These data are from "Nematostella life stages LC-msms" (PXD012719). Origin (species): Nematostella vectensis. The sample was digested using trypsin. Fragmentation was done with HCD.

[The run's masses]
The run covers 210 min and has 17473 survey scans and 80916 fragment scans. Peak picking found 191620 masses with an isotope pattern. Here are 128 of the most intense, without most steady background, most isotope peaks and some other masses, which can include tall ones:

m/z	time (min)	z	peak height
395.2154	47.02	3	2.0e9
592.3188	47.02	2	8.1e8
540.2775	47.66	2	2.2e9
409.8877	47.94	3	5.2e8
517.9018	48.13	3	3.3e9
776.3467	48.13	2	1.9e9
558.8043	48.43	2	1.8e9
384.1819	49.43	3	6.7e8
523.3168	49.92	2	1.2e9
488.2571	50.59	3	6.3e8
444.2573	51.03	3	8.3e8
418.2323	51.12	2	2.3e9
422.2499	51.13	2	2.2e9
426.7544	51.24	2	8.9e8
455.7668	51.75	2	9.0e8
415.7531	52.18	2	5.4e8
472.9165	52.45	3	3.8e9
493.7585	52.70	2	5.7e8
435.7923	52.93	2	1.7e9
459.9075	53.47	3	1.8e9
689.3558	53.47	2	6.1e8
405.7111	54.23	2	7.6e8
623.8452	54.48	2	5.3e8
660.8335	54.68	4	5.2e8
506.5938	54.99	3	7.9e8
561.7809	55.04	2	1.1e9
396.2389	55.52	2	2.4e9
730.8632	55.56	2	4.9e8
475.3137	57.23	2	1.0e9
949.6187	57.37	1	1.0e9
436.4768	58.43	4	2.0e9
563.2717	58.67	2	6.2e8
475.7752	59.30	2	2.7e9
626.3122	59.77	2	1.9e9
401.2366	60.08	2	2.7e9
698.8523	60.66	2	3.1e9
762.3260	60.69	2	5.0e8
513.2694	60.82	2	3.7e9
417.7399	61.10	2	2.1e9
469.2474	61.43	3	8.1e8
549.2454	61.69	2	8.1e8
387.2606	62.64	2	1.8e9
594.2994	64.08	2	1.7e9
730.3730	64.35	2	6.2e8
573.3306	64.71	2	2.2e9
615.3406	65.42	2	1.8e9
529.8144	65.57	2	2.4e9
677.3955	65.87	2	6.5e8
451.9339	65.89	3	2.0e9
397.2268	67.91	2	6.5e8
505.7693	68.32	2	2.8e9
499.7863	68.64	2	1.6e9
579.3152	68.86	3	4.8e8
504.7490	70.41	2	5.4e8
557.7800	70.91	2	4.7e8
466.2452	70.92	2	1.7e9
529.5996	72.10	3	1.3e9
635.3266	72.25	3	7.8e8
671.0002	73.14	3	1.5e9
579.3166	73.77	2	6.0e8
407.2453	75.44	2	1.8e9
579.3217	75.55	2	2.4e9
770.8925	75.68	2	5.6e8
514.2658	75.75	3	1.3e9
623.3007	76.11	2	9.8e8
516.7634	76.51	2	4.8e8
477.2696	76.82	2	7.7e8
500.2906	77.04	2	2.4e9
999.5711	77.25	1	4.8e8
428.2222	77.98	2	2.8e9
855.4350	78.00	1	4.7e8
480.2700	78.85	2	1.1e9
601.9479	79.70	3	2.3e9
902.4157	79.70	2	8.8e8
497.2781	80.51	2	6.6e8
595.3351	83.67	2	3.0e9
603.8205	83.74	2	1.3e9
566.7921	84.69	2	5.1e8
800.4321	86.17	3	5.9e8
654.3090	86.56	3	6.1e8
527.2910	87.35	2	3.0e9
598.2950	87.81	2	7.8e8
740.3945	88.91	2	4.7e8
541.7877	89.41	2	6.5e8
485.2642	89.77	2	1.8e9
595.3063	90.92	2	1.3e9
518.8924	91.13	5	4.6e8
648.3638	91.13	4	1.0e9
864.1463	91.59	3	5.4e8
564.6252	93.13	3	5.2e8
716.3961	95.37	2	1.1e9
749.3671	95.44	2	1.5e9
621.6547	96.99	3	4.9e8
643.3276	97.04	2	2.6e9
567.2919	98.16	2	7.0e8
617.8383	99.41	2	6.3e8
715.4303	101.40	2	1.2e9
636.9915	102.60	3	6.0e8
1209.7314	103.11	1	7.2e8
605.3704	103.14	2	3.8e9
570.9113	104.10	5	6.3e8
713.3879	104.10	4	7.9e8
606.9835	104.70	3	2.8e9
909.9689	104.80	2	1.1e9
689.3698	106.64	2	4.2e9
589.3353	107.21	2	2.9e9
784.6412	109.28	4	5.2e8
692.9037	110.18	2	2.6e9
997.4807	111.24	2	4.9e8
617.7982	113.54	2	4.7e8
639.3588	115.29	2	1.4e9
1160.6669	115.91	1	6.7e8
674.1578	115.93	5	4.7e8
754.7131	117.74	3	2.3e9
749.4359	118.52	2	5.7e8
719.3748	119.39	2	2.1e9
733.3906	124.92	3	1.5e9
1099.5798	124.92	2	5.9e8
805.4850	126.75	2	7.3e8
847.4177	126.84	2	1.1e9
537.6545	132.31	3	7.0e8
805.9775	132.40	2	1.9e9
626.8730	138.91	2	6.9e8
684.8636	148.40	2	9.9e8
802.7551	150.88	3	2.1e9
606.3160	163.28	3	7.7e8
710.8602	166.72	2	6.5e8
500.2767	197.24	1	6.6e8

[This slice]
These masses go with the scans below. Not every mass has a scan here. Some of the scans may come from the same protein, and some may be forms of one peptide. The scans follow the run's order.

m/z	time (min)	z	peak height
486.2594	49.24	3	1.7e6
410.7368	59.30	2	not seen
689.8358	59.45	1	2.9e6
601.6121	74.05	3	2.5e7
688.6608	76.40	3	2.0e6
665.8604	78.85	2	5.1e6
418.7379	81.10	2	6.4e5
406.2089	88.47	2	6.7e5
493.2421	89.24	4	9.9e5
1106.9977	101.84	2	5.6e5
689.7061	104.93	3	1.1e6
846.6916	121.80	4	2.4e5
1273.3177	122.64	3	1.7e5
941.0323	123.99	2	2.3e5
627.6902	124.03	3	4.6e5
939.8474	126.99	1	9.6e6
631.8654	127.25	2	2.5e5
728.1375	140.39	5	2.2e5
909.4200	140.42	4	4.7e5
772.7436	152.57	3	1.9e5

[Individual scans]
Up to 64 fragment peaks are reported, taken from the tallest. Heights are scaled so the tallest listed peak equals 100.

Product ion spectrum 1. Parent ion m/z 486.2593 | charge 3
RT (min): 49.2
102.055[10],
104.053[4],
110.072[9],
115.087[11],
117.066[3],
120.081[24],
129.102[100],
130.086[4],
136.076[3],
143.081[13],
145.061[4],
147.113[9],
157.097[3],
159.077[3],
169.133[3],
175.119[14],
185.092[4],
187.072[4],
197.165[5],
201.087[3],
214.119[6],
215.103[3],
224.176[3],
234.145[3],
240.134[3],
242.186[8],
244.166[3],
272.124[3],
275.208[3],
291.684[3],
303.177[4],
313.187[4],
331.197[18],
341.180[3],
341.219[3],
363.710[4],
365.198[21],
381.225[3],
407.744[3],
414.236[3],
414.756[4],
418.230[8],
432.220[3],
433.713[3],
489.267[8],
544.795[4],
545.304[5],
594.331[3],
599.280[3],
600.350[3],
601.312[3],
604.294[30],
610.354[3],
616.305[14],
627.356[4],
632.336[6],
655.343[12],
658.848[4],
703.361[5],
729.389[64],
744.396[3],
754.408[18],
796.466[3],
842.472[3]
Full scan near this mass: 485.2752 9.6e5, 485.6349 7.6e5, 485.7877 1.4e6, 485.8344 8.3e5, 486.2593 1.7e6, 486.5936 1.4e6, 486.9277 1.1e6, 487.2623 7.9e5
Ion assignments: 147.11 is y1, 244.17 is y2, 129.10 is b2 2+, 291.68 is b5 2+, 754.41 is b7, 655.34 is b12 2+, 130.09 is y1-NH3, 272.12 is VGD internal, 102.06 is Imm-E
Top hit: KKEPVGDDETLPK via the M+1 peak
Certainty: 15%
Next best: ESKKETVHWSPK via the M+1 peak - 10%

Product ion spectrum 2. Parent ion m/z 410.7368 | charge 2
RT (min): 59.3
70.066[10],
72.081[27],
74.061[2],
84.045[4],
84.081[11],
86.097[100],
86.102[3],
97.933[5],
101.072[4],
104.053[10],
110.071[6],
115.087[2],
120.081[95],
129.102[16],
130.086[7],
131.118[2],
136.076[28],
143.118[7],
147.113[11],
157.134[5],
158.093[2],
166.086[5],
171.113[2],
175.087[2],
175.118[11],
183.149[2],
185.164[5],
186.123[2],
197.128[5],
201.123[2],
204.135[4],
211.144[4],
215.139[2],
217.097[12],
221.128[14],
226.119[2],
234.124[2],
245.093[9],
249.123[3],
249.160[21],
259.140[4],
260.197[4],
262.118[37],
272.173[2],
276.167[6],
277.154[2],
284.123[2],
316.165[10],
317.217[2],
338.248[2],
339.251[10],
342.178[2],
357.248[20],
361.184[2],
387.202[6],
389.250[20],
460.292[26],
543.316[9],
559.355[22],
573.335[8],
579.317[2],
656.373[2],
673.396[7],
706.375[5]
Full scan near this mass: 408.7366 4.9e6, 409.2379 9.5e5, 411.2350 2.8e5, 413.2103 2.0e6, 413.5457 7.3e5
Ion assignments: 175.12 is y1, 276.17 is y2, 389.25 is y3, 460.29 is y4, 559.36 is y5, 673.40 is y6, 262.12 is b2, 361.18 is b3, 158.09 is y1-NH3, 259.14 is y2-NH3, 656.37 is y6-NH3, 245.09 is b2-NH3, 234.12 is a2, 143.12 is VA-CO internal, 171.11 is VA internal, 197.13 is IT-H2O internal, 215.14 is IT internal, 72.08 is Imm-V, 74.06 is Imm-T, 86.10 is Imm-L/I, 120.08 is Imm-F
Top hit: FNVAITR
Certainty: 99%
Next best: n/a

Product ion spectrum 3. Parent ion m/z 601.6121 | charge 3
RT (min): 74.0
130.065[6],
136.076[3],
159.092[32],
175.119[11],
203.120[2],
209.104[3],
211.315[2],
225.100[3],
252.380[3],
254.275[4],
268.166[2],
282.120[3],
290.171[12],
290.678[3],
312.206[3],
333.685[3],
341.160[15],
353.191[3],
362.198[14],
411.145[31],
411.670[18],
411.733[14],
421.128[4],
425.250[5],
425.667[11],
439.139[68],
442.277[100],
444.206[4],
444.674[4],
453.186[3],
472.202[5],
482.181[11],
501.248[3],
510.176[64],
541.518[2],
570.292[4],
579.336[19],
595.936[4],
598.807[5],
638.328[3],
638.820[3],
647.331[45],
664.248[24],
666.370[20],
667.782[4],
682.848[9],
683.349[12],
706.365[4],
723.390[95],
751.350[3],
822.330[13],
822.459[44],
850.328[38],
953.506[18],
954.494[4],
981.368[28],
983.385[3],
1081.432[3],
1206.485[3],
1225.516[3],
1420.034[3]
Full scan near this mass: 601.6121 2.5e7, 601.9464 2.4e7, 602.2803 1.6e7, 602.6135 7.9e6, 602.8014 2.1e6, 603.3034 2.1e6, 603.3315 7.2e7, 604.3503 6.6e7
Ion assignments: -
Top hit: not identified

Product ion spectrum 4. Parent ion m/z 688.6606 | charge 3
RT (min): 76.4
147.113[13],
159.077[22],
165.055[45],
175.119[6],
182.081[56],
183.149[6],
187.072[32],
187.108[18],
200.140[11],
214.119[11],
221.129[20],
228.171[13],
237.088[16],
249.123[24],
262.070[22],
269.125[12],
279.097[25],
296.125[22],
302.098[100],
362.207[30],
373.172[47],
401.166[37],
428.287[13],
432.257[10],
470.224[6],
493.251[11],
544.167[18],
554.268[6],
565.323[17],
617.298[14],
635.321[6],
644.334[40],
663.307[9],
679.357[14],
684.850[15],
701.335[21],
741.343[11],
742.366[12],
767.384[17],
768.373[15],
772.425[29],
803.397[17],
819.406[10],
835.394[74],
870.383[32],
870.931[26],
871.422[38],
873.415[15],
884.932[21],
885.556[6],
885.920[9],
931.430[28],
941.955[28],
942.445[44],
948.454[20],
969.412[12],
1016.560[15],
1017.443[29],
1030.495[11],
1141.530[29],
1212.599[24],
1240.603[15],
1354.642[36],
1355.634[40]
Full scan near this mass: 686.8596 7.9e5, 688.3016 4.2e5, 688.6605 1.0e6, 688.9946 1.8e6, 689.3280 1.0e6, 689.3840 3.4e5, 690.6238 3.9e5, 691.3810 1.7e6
Ion assignments: 182.08 is y1, 296.13 is y2, 663.31 is y6, 819.41 is y7, 948.45 is y8, 187.07 is b2, 302.10 is b3, 401.17 is b4, 741.34 is b7, 870.38 is b8, 1017.44 is b9, 701.34 is b12 2+, 835.39 is b15 2+, 884.93 is b16 2+, 941.96 is b17 2+, 279.10 is y2-NH3, 931.43 is y8-NH3, 1030.50 is y9-NH3, 159.08 is a2, 373.17 is a4, 214.12 is NV internal, 228.17 is VK internal, 269.13 is PGN internal, 470.22 is KPDE internal
Top hit: GEDVKPDEFVERPGNVNY
Certainty: 99%
Next best: n/a

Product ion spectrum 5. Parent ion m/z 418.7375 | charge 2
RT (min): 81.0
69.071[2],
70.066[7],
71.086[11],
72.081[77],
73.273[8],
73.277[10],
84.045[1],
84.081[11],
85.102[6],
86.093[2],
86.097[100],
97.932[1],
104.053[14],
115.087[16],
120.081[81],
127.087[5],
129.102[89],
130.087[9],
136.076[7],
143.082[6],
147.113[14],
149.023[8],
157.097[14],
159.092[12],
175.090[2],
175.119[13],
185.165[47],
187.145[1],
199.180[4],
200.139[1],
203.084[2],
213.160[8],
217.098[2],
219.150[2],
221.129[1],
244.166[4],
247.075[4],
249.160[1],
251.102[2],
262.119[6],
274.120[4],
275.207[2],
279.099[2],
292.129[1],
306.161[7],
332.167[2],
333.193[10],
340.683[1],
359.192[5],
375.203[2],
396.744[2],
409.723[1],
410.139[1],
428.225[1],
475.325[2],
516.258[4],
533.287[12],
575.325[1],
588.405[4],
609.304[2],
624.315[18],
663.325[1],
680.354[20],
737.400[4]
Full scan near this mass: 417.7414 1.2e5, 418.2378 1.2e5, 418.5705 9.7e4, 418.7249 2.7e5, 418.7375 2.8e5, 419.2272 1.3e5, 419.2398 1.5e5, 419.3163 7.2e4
Ion assignments: 147.11 is y1, 333.19 is y2, 624.32 is y5, 737.40 is y6, 213.16 is b2, 129.10 is y1-H2O, 130.09 is y1-NH3, 185.17 is a2, 274.12 is GSF-H2O internal, 292.13 is GSF internal, 72.08 is Imm-V, 84.08 is Imm-K-NH3, 86.10 is Imm-L/I, 120.08 is Imm-F, 159.09 is Imm-W
Top hit: VLGSFWK
Certainty: 40%
Next best: n/a

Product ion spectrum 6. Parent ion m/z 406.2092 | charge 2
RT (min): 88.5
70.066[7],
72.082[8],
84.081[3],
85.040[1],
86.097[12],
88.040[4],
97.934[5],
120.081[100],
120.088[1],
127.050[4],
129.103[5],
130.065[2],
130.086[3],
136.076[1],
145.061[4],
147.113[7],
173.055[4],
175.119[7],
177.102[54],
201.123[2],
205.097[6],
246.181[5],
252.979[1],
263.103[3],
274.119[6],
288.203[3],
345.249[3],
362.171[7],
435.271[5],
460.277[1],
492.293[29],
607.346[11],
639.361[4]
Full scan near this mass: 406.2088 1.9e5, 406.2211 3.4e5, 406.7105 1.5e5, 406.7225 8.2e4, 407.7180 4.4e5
Ion assignments: 175.12 is y1, 288.20 is y2, 435.27 is y3, 492.29 is y4, 639.36 is y5, 173.06 is b2, 88.04 is a1, 145.06 is a2, 177.10 is GF-CO internal, 205.10 is GF internal, 86.10 is Imm-L/I, 120.08 is Imm-F
Top hit: DGFGFIR
Certainty: 99%
Next best: n/a

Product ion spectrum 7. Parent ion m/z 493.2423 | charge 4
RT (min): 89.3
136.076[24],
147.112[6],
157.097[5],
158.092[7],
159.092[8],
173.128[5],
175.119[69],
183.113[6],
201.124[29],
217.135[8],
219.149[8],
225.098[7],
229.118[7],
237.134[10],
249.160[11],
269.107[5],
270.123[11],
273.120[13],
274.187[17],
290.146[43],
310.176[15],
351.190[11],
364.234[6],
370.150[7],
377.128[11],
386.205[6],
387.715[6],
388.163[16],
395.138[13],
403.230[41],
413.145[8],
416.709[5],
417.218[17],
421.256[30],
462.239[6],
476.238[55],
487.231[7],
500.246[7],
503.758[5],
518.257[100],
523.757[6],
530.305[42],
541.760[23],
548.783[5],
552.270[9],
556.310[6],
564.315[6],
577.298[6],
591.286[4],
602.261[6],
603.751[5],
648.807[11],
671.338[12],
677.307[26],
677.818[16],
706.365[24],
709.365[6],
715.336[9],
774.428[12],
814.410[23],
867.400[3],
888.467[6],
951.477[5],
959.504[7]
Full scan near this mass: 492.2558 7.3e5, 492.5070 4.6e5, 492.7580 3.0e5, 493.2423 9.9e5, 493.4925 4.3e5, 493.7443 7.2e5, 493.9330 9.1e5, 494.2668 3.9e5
Ion assignments: 175.12 is y1, 290.15 is y2, 403.23 is y3, 518.26 is y4, 388.16 is b3, 487.23 is b4, 602.26 is b5, 715.34 is b6, 814.41 is b7, 951.48 is b8, 476.24 is b8 2+, 541.76 is b9 2+, 648.81 is b11 2+, 158.09 is y1-NH3, 273.12 is y2-NH3, 386.21 is y3-NH3, 500.25 is y4-H2O, 370.15 is b3-H2O, 157.10 is GV internal, 201.12 is DL-CO internal, 225.10 is SH internal, 229.12 is DL internal, 237.13 is HV internal, 269.11 is HM internal, 136.08 is Imm-Y
Top hit: YSHVDLVHMVDGVDIDR
Certainty: 99%
Next best: n/a

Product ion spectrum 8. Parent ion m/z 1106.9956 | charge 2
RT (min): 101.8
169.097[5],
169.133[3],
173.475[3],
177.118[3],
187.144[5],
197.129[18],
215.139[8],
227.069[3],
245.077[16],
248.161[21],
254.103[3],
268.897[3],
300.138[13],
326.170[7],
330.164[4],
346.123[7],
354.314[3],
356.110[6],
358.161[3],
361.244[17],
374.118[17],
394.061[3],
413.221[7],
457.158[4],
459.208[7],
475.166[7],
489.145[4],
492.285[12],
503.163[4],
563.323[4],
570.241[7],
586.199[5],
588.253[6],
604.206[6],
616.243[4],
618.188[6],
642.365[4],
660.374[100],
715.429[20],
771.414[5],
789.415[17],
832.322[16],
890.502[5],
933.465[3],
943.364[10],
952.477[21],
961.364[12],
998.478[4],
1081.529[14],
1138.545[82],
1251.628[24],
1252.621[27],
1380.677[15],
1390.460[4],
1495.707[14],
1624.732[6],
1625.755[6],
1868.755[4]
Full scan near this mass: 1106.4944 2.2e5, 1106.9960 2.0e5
Ion assignments: 248.16 is y2, 361.24 is y3, 492.29 is y4, 563.32 is y5, 660.37 is y6, 789.42 is y7, 952.48 is y8, 1081.53 is y9, 1138.55 is y10, 1251.63 is y11, 1380.68 is y12, 1495.71 is y13, 1624.73 is y14, 215.14 is b2, 459.21 is b4, 588.25 is b5, 832.32 is b7, 961.36 is b8, 642.37 is y6-H2O, 771.41 is y7-H2O, 197.13 is b2-H2O, 326.17 is b3-H2O, 570.24 is b5-H2O, 187.14 is a2, 169.10 is PA internal, 245.08 is ED internal, 300.14 is PAM internal, 346.12 is TED internal, 356.11 is EDE-H2O internal, 358.16 is DEL internal, 374.12 is EDE internal, 413.22 is PAML internal, 475.17 is TEDE internal, 489.15 is DEED internal, 503.16 is EDEE internal, 1252.62 is y11 M+1
Top hit: ITEDEEDELGEYEPAMLTK via the M+1 peak
Certainty: 99%
Next best: n/a

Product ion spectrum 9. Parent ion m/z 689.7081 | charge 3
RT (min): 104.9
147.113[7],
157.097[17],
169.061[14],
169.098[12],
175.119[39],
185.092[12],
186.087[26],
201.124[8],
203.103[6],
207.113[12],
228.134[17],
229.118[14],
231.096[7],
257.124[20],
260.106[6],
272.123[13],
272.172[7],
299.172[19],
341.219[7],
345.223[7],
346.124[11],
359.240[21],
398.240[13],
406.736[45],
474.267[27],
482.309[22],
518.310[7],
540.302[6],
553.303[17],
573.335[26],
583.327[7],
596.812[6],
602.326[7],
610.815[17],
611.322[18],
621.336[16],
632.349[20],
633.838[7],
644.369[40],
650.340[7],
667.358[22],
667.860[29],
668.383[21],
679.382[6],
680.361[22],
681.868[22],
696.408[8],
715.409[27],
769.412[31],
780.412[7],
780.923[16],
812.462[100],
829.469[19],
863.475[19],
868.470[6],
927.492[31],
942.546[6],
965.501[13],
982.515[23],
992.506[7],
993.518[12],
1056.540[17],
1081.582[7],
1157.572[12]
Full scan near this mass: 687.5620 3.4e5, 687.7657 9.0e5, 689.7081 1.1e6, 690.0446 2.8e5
Ion assignments: 175.12 is y1, 345.22 is y3, 474.27 is y4, 573.34 is y5, 644.37 is y6, 715.41 is y7, 812.46 is y8, 406.74 is y8 2+, 927.49 is y9, 1056.54 is y10, 1157.57 is y11, 186.09 is b2, 257.12 is b3, 583.33 is b6, 696.41 is b7, 169.06 is b2-NH3, 679.38 is b7-NH3, 169.10 is PA internal, 185.09 is TT-H2O internal, 201.12 is VE-CO internal, 203.10 is TT internal, 228.13 is NL internal, 229.12 is VE internal, 231.10 is TE internal, 299.17 is QAV internal, 341.22 is NLI internal, 346.12 is TED internal, 398.24 is AVNL internal
Top hit: GQAVNLILTTEDPAAVEAVR
Certainty: 99%
Next best: n/a

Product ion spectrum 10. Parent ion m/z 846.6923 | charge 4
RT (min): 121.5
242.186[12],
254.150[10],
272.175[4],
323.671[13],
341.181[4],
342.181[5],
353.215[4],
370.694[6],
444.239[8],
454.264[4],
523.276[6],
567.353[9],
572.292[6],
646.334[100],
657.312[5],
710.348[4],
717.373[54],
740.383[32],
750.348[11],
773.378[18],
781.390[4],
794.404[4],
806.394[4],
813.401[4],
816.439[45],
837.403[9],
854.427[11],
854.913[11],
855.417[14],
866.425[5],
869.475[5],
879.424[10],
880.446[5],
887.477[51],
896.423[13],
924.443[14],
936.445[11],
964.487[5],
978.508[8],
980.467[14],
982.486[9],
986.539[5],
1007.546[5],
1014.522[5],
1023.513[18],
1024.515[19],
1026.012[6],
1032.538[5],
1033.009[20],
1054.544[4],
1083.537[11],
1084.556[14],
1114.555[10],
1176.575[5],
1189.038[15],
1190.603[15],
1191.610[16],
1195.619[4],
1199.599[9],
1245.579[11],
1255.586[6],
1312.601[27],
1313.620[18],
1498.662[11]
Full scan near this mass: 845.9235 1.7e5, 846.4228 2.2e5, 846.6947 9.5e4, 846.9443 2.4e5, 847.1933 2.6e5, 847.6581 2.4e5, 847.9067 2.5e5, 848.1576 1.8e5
Ion assignments: 646.33 is y5, 323.67 is y5 2+, 717.37 is y6, 816.44 is y7, 887.48 is y8, 444.24 is y8 2+, 986.54 is y9, 242.19 is b2, 1084.56 is b21 2+, 1199.60 is b23 2+, 869.48 is y8-H2O, 1026.01 is b20-H2O 2+, 1190.60 is b23-H2O 2+, 342.18 is PPF internal
Top hit: LKPPFPADVGVFGC[Carbamidomethyl]PTTVANVETVAVAPTIC[Carbamidomethyl]R
Certainty: 60%
Next best: n/a

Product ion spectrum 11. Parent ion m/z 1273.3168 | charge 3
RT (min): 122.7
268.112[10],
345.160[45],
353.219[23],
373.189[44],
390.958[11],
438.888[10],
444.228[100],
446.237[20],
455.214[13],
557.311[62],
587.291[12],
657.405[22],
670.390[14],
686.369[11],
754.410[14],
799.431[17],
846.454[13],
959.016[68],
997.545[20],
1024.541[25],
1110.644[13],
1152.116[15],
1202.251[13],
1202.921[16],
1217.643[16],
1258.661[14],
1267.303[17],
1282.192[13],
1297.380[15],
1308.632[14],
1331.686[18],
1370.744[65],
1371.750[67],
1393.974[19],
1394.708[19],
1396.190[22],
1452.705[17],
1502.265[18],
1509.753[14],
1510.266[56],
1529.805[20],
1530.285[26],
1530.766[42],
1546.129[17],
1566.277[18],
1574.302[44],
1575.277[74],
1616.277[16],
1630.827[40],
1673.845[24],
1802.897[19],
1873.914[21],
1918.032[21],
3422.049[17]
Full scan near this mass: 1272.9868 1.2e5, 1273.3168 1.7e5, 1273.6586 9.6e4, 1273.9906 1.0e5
Ion assignments: 657.41 is y5, 997.55 is y8, 1110.64 is y9, 1370.74 is y11, 754.41 is y12 2+, 846.45 is y14 2+, 959.02 is y16 2+, 1024.54 is y17 2+, 1152.12 is y20 2+, 1331.69 is y23 2+, 1509.75 is y26 2+, 1574.30 is y27 2+, 1630.83 is y28 2+, 1802.90 is y31 2+, 373.19 is b3, 444.23 is b4, 557.31 is b5, 670.39 is b6, 799.43 is b7, 1267.30 is prec-NH3 3+, 345.16 is IC[Carbamidomethyl]A internal, 1371.75 is y11 M+1, 1510.27 is y26 2+ M+1
Top hit: VIC[Carbamidomethyl]AILENNQTEEGVVMPQALHPYLPQDLHFLK via the M+1 peak
Certainty: 99%
Next best: n/a

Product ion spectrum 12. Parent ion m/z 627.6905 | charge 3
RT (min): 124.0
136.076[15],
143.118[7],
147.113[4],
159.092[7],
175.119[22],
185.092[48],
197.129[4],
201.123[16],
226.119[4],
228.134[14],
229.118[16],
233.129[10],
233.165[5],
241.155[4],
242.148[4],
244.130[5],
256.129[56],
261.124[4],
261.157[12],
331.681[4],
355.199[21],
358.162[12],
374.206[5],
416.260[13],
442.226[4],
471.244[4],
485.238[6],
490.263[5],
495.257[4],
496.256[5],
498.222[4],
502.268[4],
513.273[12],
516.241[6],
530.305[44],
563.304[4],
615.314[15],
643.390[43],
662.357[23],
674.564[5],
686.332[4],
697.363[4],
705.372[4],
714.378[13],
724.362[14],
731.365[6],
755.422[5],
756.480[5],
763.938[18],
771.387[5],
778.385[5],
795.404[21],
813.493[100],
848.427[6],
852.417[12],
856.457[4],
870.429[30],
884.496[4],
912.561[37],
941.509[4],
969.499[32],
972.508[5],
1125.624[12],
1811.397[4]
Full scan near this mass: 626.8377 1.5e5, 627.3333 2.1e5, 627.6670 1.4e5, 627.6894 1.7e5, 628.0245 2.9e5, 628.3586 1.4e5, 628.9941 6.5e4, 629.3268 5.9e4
Ion assignments: 175.12 is y1, 416.26 is y4, 530.31 is y5, 643.39 is y6, 756.48 is y7, 813.49 is y8, 912.56 is y9, 763.94 is y15 2+, 884.50 is y18 2+, 185.09 is b2, 256.13 is b3, 355.20 is b4, 442.23 is b5, 513.27 is b6, 870.43 is b9, 969.50 is b10, 563.30 is b12 2+, 755.42 is y15-NH3 2+, 495.26 is b6-H2O, 852.42 is b9-H2O, 228.13 is a3, 941.51 is a10, 242.15 is AAV internal, 244.13 is DK internal
Top hit: [Acetyl]-AAAVSADKNVVGLLNGLAR
Certainty: 99%
Next best: n/a

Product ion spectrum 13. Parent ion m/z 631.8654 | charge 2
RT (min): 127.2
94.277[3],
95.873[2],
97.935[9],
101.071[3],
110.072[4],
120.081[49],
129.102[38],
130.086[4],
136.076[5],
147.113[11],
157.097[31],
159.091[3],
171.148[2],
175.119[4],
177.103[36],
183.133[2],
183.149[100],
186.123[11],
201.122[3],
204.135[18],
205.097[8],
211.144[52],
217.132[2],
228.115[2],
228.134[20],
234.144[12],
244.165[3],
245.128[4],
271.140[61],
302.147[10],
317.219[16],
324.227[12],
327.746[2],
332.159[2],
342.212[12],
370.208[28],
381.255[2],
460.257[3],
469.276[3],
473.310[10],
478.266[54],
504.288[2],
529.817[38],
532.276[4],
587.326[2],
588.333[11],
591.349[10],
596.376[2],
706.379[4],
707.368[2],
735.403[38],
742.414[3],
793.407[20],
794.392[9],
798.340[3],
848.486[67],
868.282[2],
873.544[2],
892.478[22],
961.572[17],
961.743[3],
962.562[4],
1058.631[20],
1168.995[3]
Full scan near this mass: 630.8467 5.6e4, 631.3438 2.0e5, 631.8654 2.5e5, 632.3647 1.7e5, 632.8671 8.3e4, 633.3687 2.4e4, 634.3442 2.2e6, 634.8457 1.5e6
Ion assignments: 147.11 is y1, 204.14 is y2, 317.22 is y3, 473.31 is y5, 588.33 is y6, 735.40 is y7, 848.49 is y8, 961.57 is y9, 1058.63 is y10, 529.82 is y10 2+, 205.10 is b2, 302.15 is b3, 129.10 is y1-H2O, 130.09 is y1-NH3, 186.12 is y2-H2O, 177.10 is a2, 324.23 is PIL internal, 120.08 is Imm-F
Top hit: GFPILFDGVLGK
Certainty: 90%
Next best: n/a

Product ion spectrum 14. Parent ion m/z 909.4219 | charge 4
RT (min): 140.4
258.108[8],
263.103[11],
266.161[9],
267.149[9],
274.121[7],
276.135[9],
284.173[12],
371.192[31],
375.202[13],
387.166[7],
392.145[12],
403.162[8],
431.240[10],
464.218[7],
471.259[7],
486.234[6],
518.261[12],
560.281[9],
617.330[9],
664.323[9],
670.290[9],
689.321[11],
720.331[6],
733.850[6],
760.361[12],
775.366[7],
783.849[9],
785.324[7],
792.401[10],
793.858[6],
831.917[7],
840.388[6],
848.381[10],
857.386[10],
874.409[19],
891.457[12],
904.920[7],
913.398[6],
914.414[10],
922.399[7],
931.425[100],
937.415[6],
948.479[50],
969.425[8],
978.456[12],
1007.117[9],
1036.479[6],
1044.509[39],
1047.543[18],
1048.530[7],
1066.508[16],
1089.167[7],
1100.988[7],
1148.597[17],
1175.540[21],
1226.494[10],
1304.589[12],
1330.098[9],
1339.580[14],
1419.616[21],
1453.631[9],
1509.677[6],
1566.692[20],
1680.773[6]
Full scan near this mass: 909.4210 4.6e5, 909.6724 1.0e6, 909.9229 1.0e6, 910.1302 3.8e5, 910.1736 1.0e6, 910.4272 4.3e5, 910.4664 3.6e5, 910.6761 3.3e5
Ion assignments: 284.17 is y2, 431.24 is y3, 560.28 is y4, 689.32 is y5, 760.36 is y6, 874.41 is y7, 931.43 is y8, 1044.51 is y9, 1175.54 is y10, 1304.59 is y11, 1419.62 is y12, 1566.69 is y13, 783.85 is y13 2+, 840.39 is y14 2+, 904.92 is y15 2+, 1509.68 is y25 2+, 371.19 is b3, 518.26 is b4, 617.33 is b5, 978.46 is b16 2+, 266.16 is y2-H2O, 267.15 is y2-NH3, 857.39 is y7-NH3, 914.41 is y8-NH3, 258.11 is EQ internal, 263.10 is FD internal, 274.12 is IC[Carbamidomethyl] internal, 276.14 is QF internal, 375.20 is QFV internal, 392.15 is FDE internal, 403.16 is SWE internal
Top hit: IEQFVIC[Carbamidomethyl]SPHDNISWEIFDEMIGNAEEFHK
Certainty: 99%
Next best: n/a
Further peaks fit a co-eluting peptide: FFDNDISKVPTMALTVGVQTVMDAK/3 at m/z 909.80, with 464.22 is y4, 891.46 is y8, 948.48 is y9, 1047.54 is y10, 1148.60 is y11

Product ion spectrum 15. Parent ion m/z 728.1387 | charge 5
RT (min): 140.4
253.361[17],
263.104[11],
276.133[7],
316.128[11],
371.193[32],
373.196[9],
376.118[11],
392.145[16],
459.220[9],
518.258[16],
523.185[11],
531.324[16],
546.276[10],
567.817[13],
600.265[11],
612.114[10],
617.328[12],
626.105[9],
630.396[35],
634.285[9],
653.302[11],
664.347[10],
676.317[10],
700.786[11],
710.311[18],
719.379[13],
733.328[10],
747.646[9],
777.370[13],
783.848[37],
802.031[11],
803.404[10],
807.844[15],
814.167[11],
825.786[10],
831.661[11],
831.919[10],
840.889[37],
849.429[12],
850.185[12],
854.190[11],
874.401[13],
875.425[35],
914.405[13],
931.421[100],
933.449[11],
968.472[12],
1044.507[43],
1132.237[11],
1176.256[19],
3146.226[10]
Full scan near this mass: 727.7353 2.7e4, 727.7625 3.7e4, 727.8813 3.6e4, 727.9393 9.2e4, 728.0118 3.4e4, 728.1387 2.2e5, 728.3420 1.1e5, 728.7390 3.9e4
Ion assignments: 874.40 is y7, 931.42 is y8, 1044.51 is y9, 710.31 is y12 2+, 783.85 is y13 2+, 371.19 is b3, 518.26 is b4, 617.33 is b5, 777.37 is b13 2+, 914.41 is y8-NH3, 376.12 is DEM internal, 392.15 is FDE internal, 523.19 is FDEM internal
Top hit: IEQFVIC[Carbamidomethyl]SPHDNISWEIFDEMIGNAEEFHK via the M+2 peak
Certainty: 90%
Next best: n/a

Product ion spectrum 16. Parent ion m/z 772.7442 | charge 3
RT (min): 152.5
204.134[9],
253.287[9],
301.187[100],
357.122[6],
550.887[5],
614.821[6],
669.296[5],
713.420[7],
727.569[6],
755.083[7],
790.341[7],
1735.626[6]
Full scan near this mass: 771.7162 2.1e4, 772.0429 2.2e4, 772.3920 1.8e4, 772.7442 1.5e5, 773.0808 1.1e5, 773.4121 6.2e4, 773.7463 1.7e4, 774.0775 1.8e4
Ion assignments: 204.13 is y2, 301.19 is y3, 713.42 is y7, 614.82 is b11 2+
Top hit: VQDDKVLLGMEEFVAELVPGK
Certainty: 60%
Next best: n/a

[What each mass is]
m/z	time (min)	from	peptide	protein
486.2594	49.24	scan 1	KKEPVGDDETLPK via the M+1 peak (only a guess)	serine--tRNA ligase (A7RN37), if the peptide is right
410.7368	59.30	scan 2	FNVAITR	RNA helicase (A7SP82)
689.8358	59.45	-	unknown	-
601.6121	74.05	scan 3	unknown	-
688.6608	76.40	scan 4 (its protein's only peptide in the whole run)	GEDVKPDEFVERPGNVNY	MARVEL domain-containing protein (A7SKT4) (rests on one peptide)
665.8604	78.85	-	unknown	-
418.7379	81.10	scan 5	VLGSFWK (only a guess)	Hexosyltransferase (A7S848), if the peptide is right
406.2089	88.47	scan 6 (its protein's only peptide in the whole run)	DGFGFIR	CSD domain-containing protein (A7S5I4) (rests on one peptide)
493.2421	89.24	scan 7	YSHVDLVHMVDGVDIDR	serine--tRNA ligase (A7RN37)
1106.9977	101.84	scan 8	ITEDEEDELGEYEPAMLTK via the M+1 peak	RNA helicase (A7SP82)
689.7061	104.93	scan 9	GQAVNLILTTEDPAAVEAVR	Non-canonical purine NTP phosphatase/PRRC1 domain-containing protein (A7SBY1)
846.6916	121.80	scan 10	LKPPFPADVGVFGC[Carbamidomethyl]PTTVANVETVAVAPTIC[Carbamidomethyl]R (uncertain)	NADH dehydrogenase [ubiquinone] flavoprotein 1, mitochondrial (A7RST7), if the peptide is right
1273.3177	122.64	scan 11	VIC[Carbamidomethyl]AILENNQTEEGVVMPQALHPYLPQDLHFLK via the M+1 peak	serine--tRNA ligase (A7RN37)
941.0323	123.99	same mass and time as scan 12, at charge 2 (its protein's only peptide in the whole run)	[Acetyl]-AAAVSADKNVVGLLNGLAR	COMM domain-containing protein 1 (A7T4R6) (rests on one peptide)
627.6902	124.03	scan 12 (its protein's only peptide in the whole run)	[Acetyl]-AAAVSADKNVVGLLNGLAR	COMM domain-containing protein 1 (A7T4R6) (rests on one peptide)
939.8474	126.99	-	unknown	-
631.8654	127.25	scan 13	GFPILFDGVLGK	RNA helicase (A7SP82)
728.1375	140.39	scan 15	IEQFVIC[Carbamidomethyl]SPHDNISWEIFDEMIGNAEEFHK via the M+2 peak	serine--tRNA ligase (A7RN37)
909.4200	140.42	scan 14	IEQFVIC[Carbamidomethyl]SPHDNISWEIFDEMIGNAEEFHK	serine--tRNA ligase (A7RN37)
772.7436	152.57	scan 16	VQDDKVLLGMEEFVAELVPGK (uncertain)	Non-canonical purine NTP phosphatase/PRRC1 domain-containing protein (A7SBY1), if the peptide is right

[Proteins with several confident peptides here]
- Scans 2, 8 and 13: 3 peptides of RNA helicase (NEMVEDRAFT_v1g191975, A7SP82). These scans cover residues 280-298, 344-355 and 464-470 of its 559 residues.
- Scans 7, 11, 14 and 15: 3 peptides of serine--tRNA ligase (NEMVEDRAFT_v1g239510, A7RN37). These scans cover residues 168-184, 321-350 and 433-465 of its 507 residues. Scan 1 may belong here too.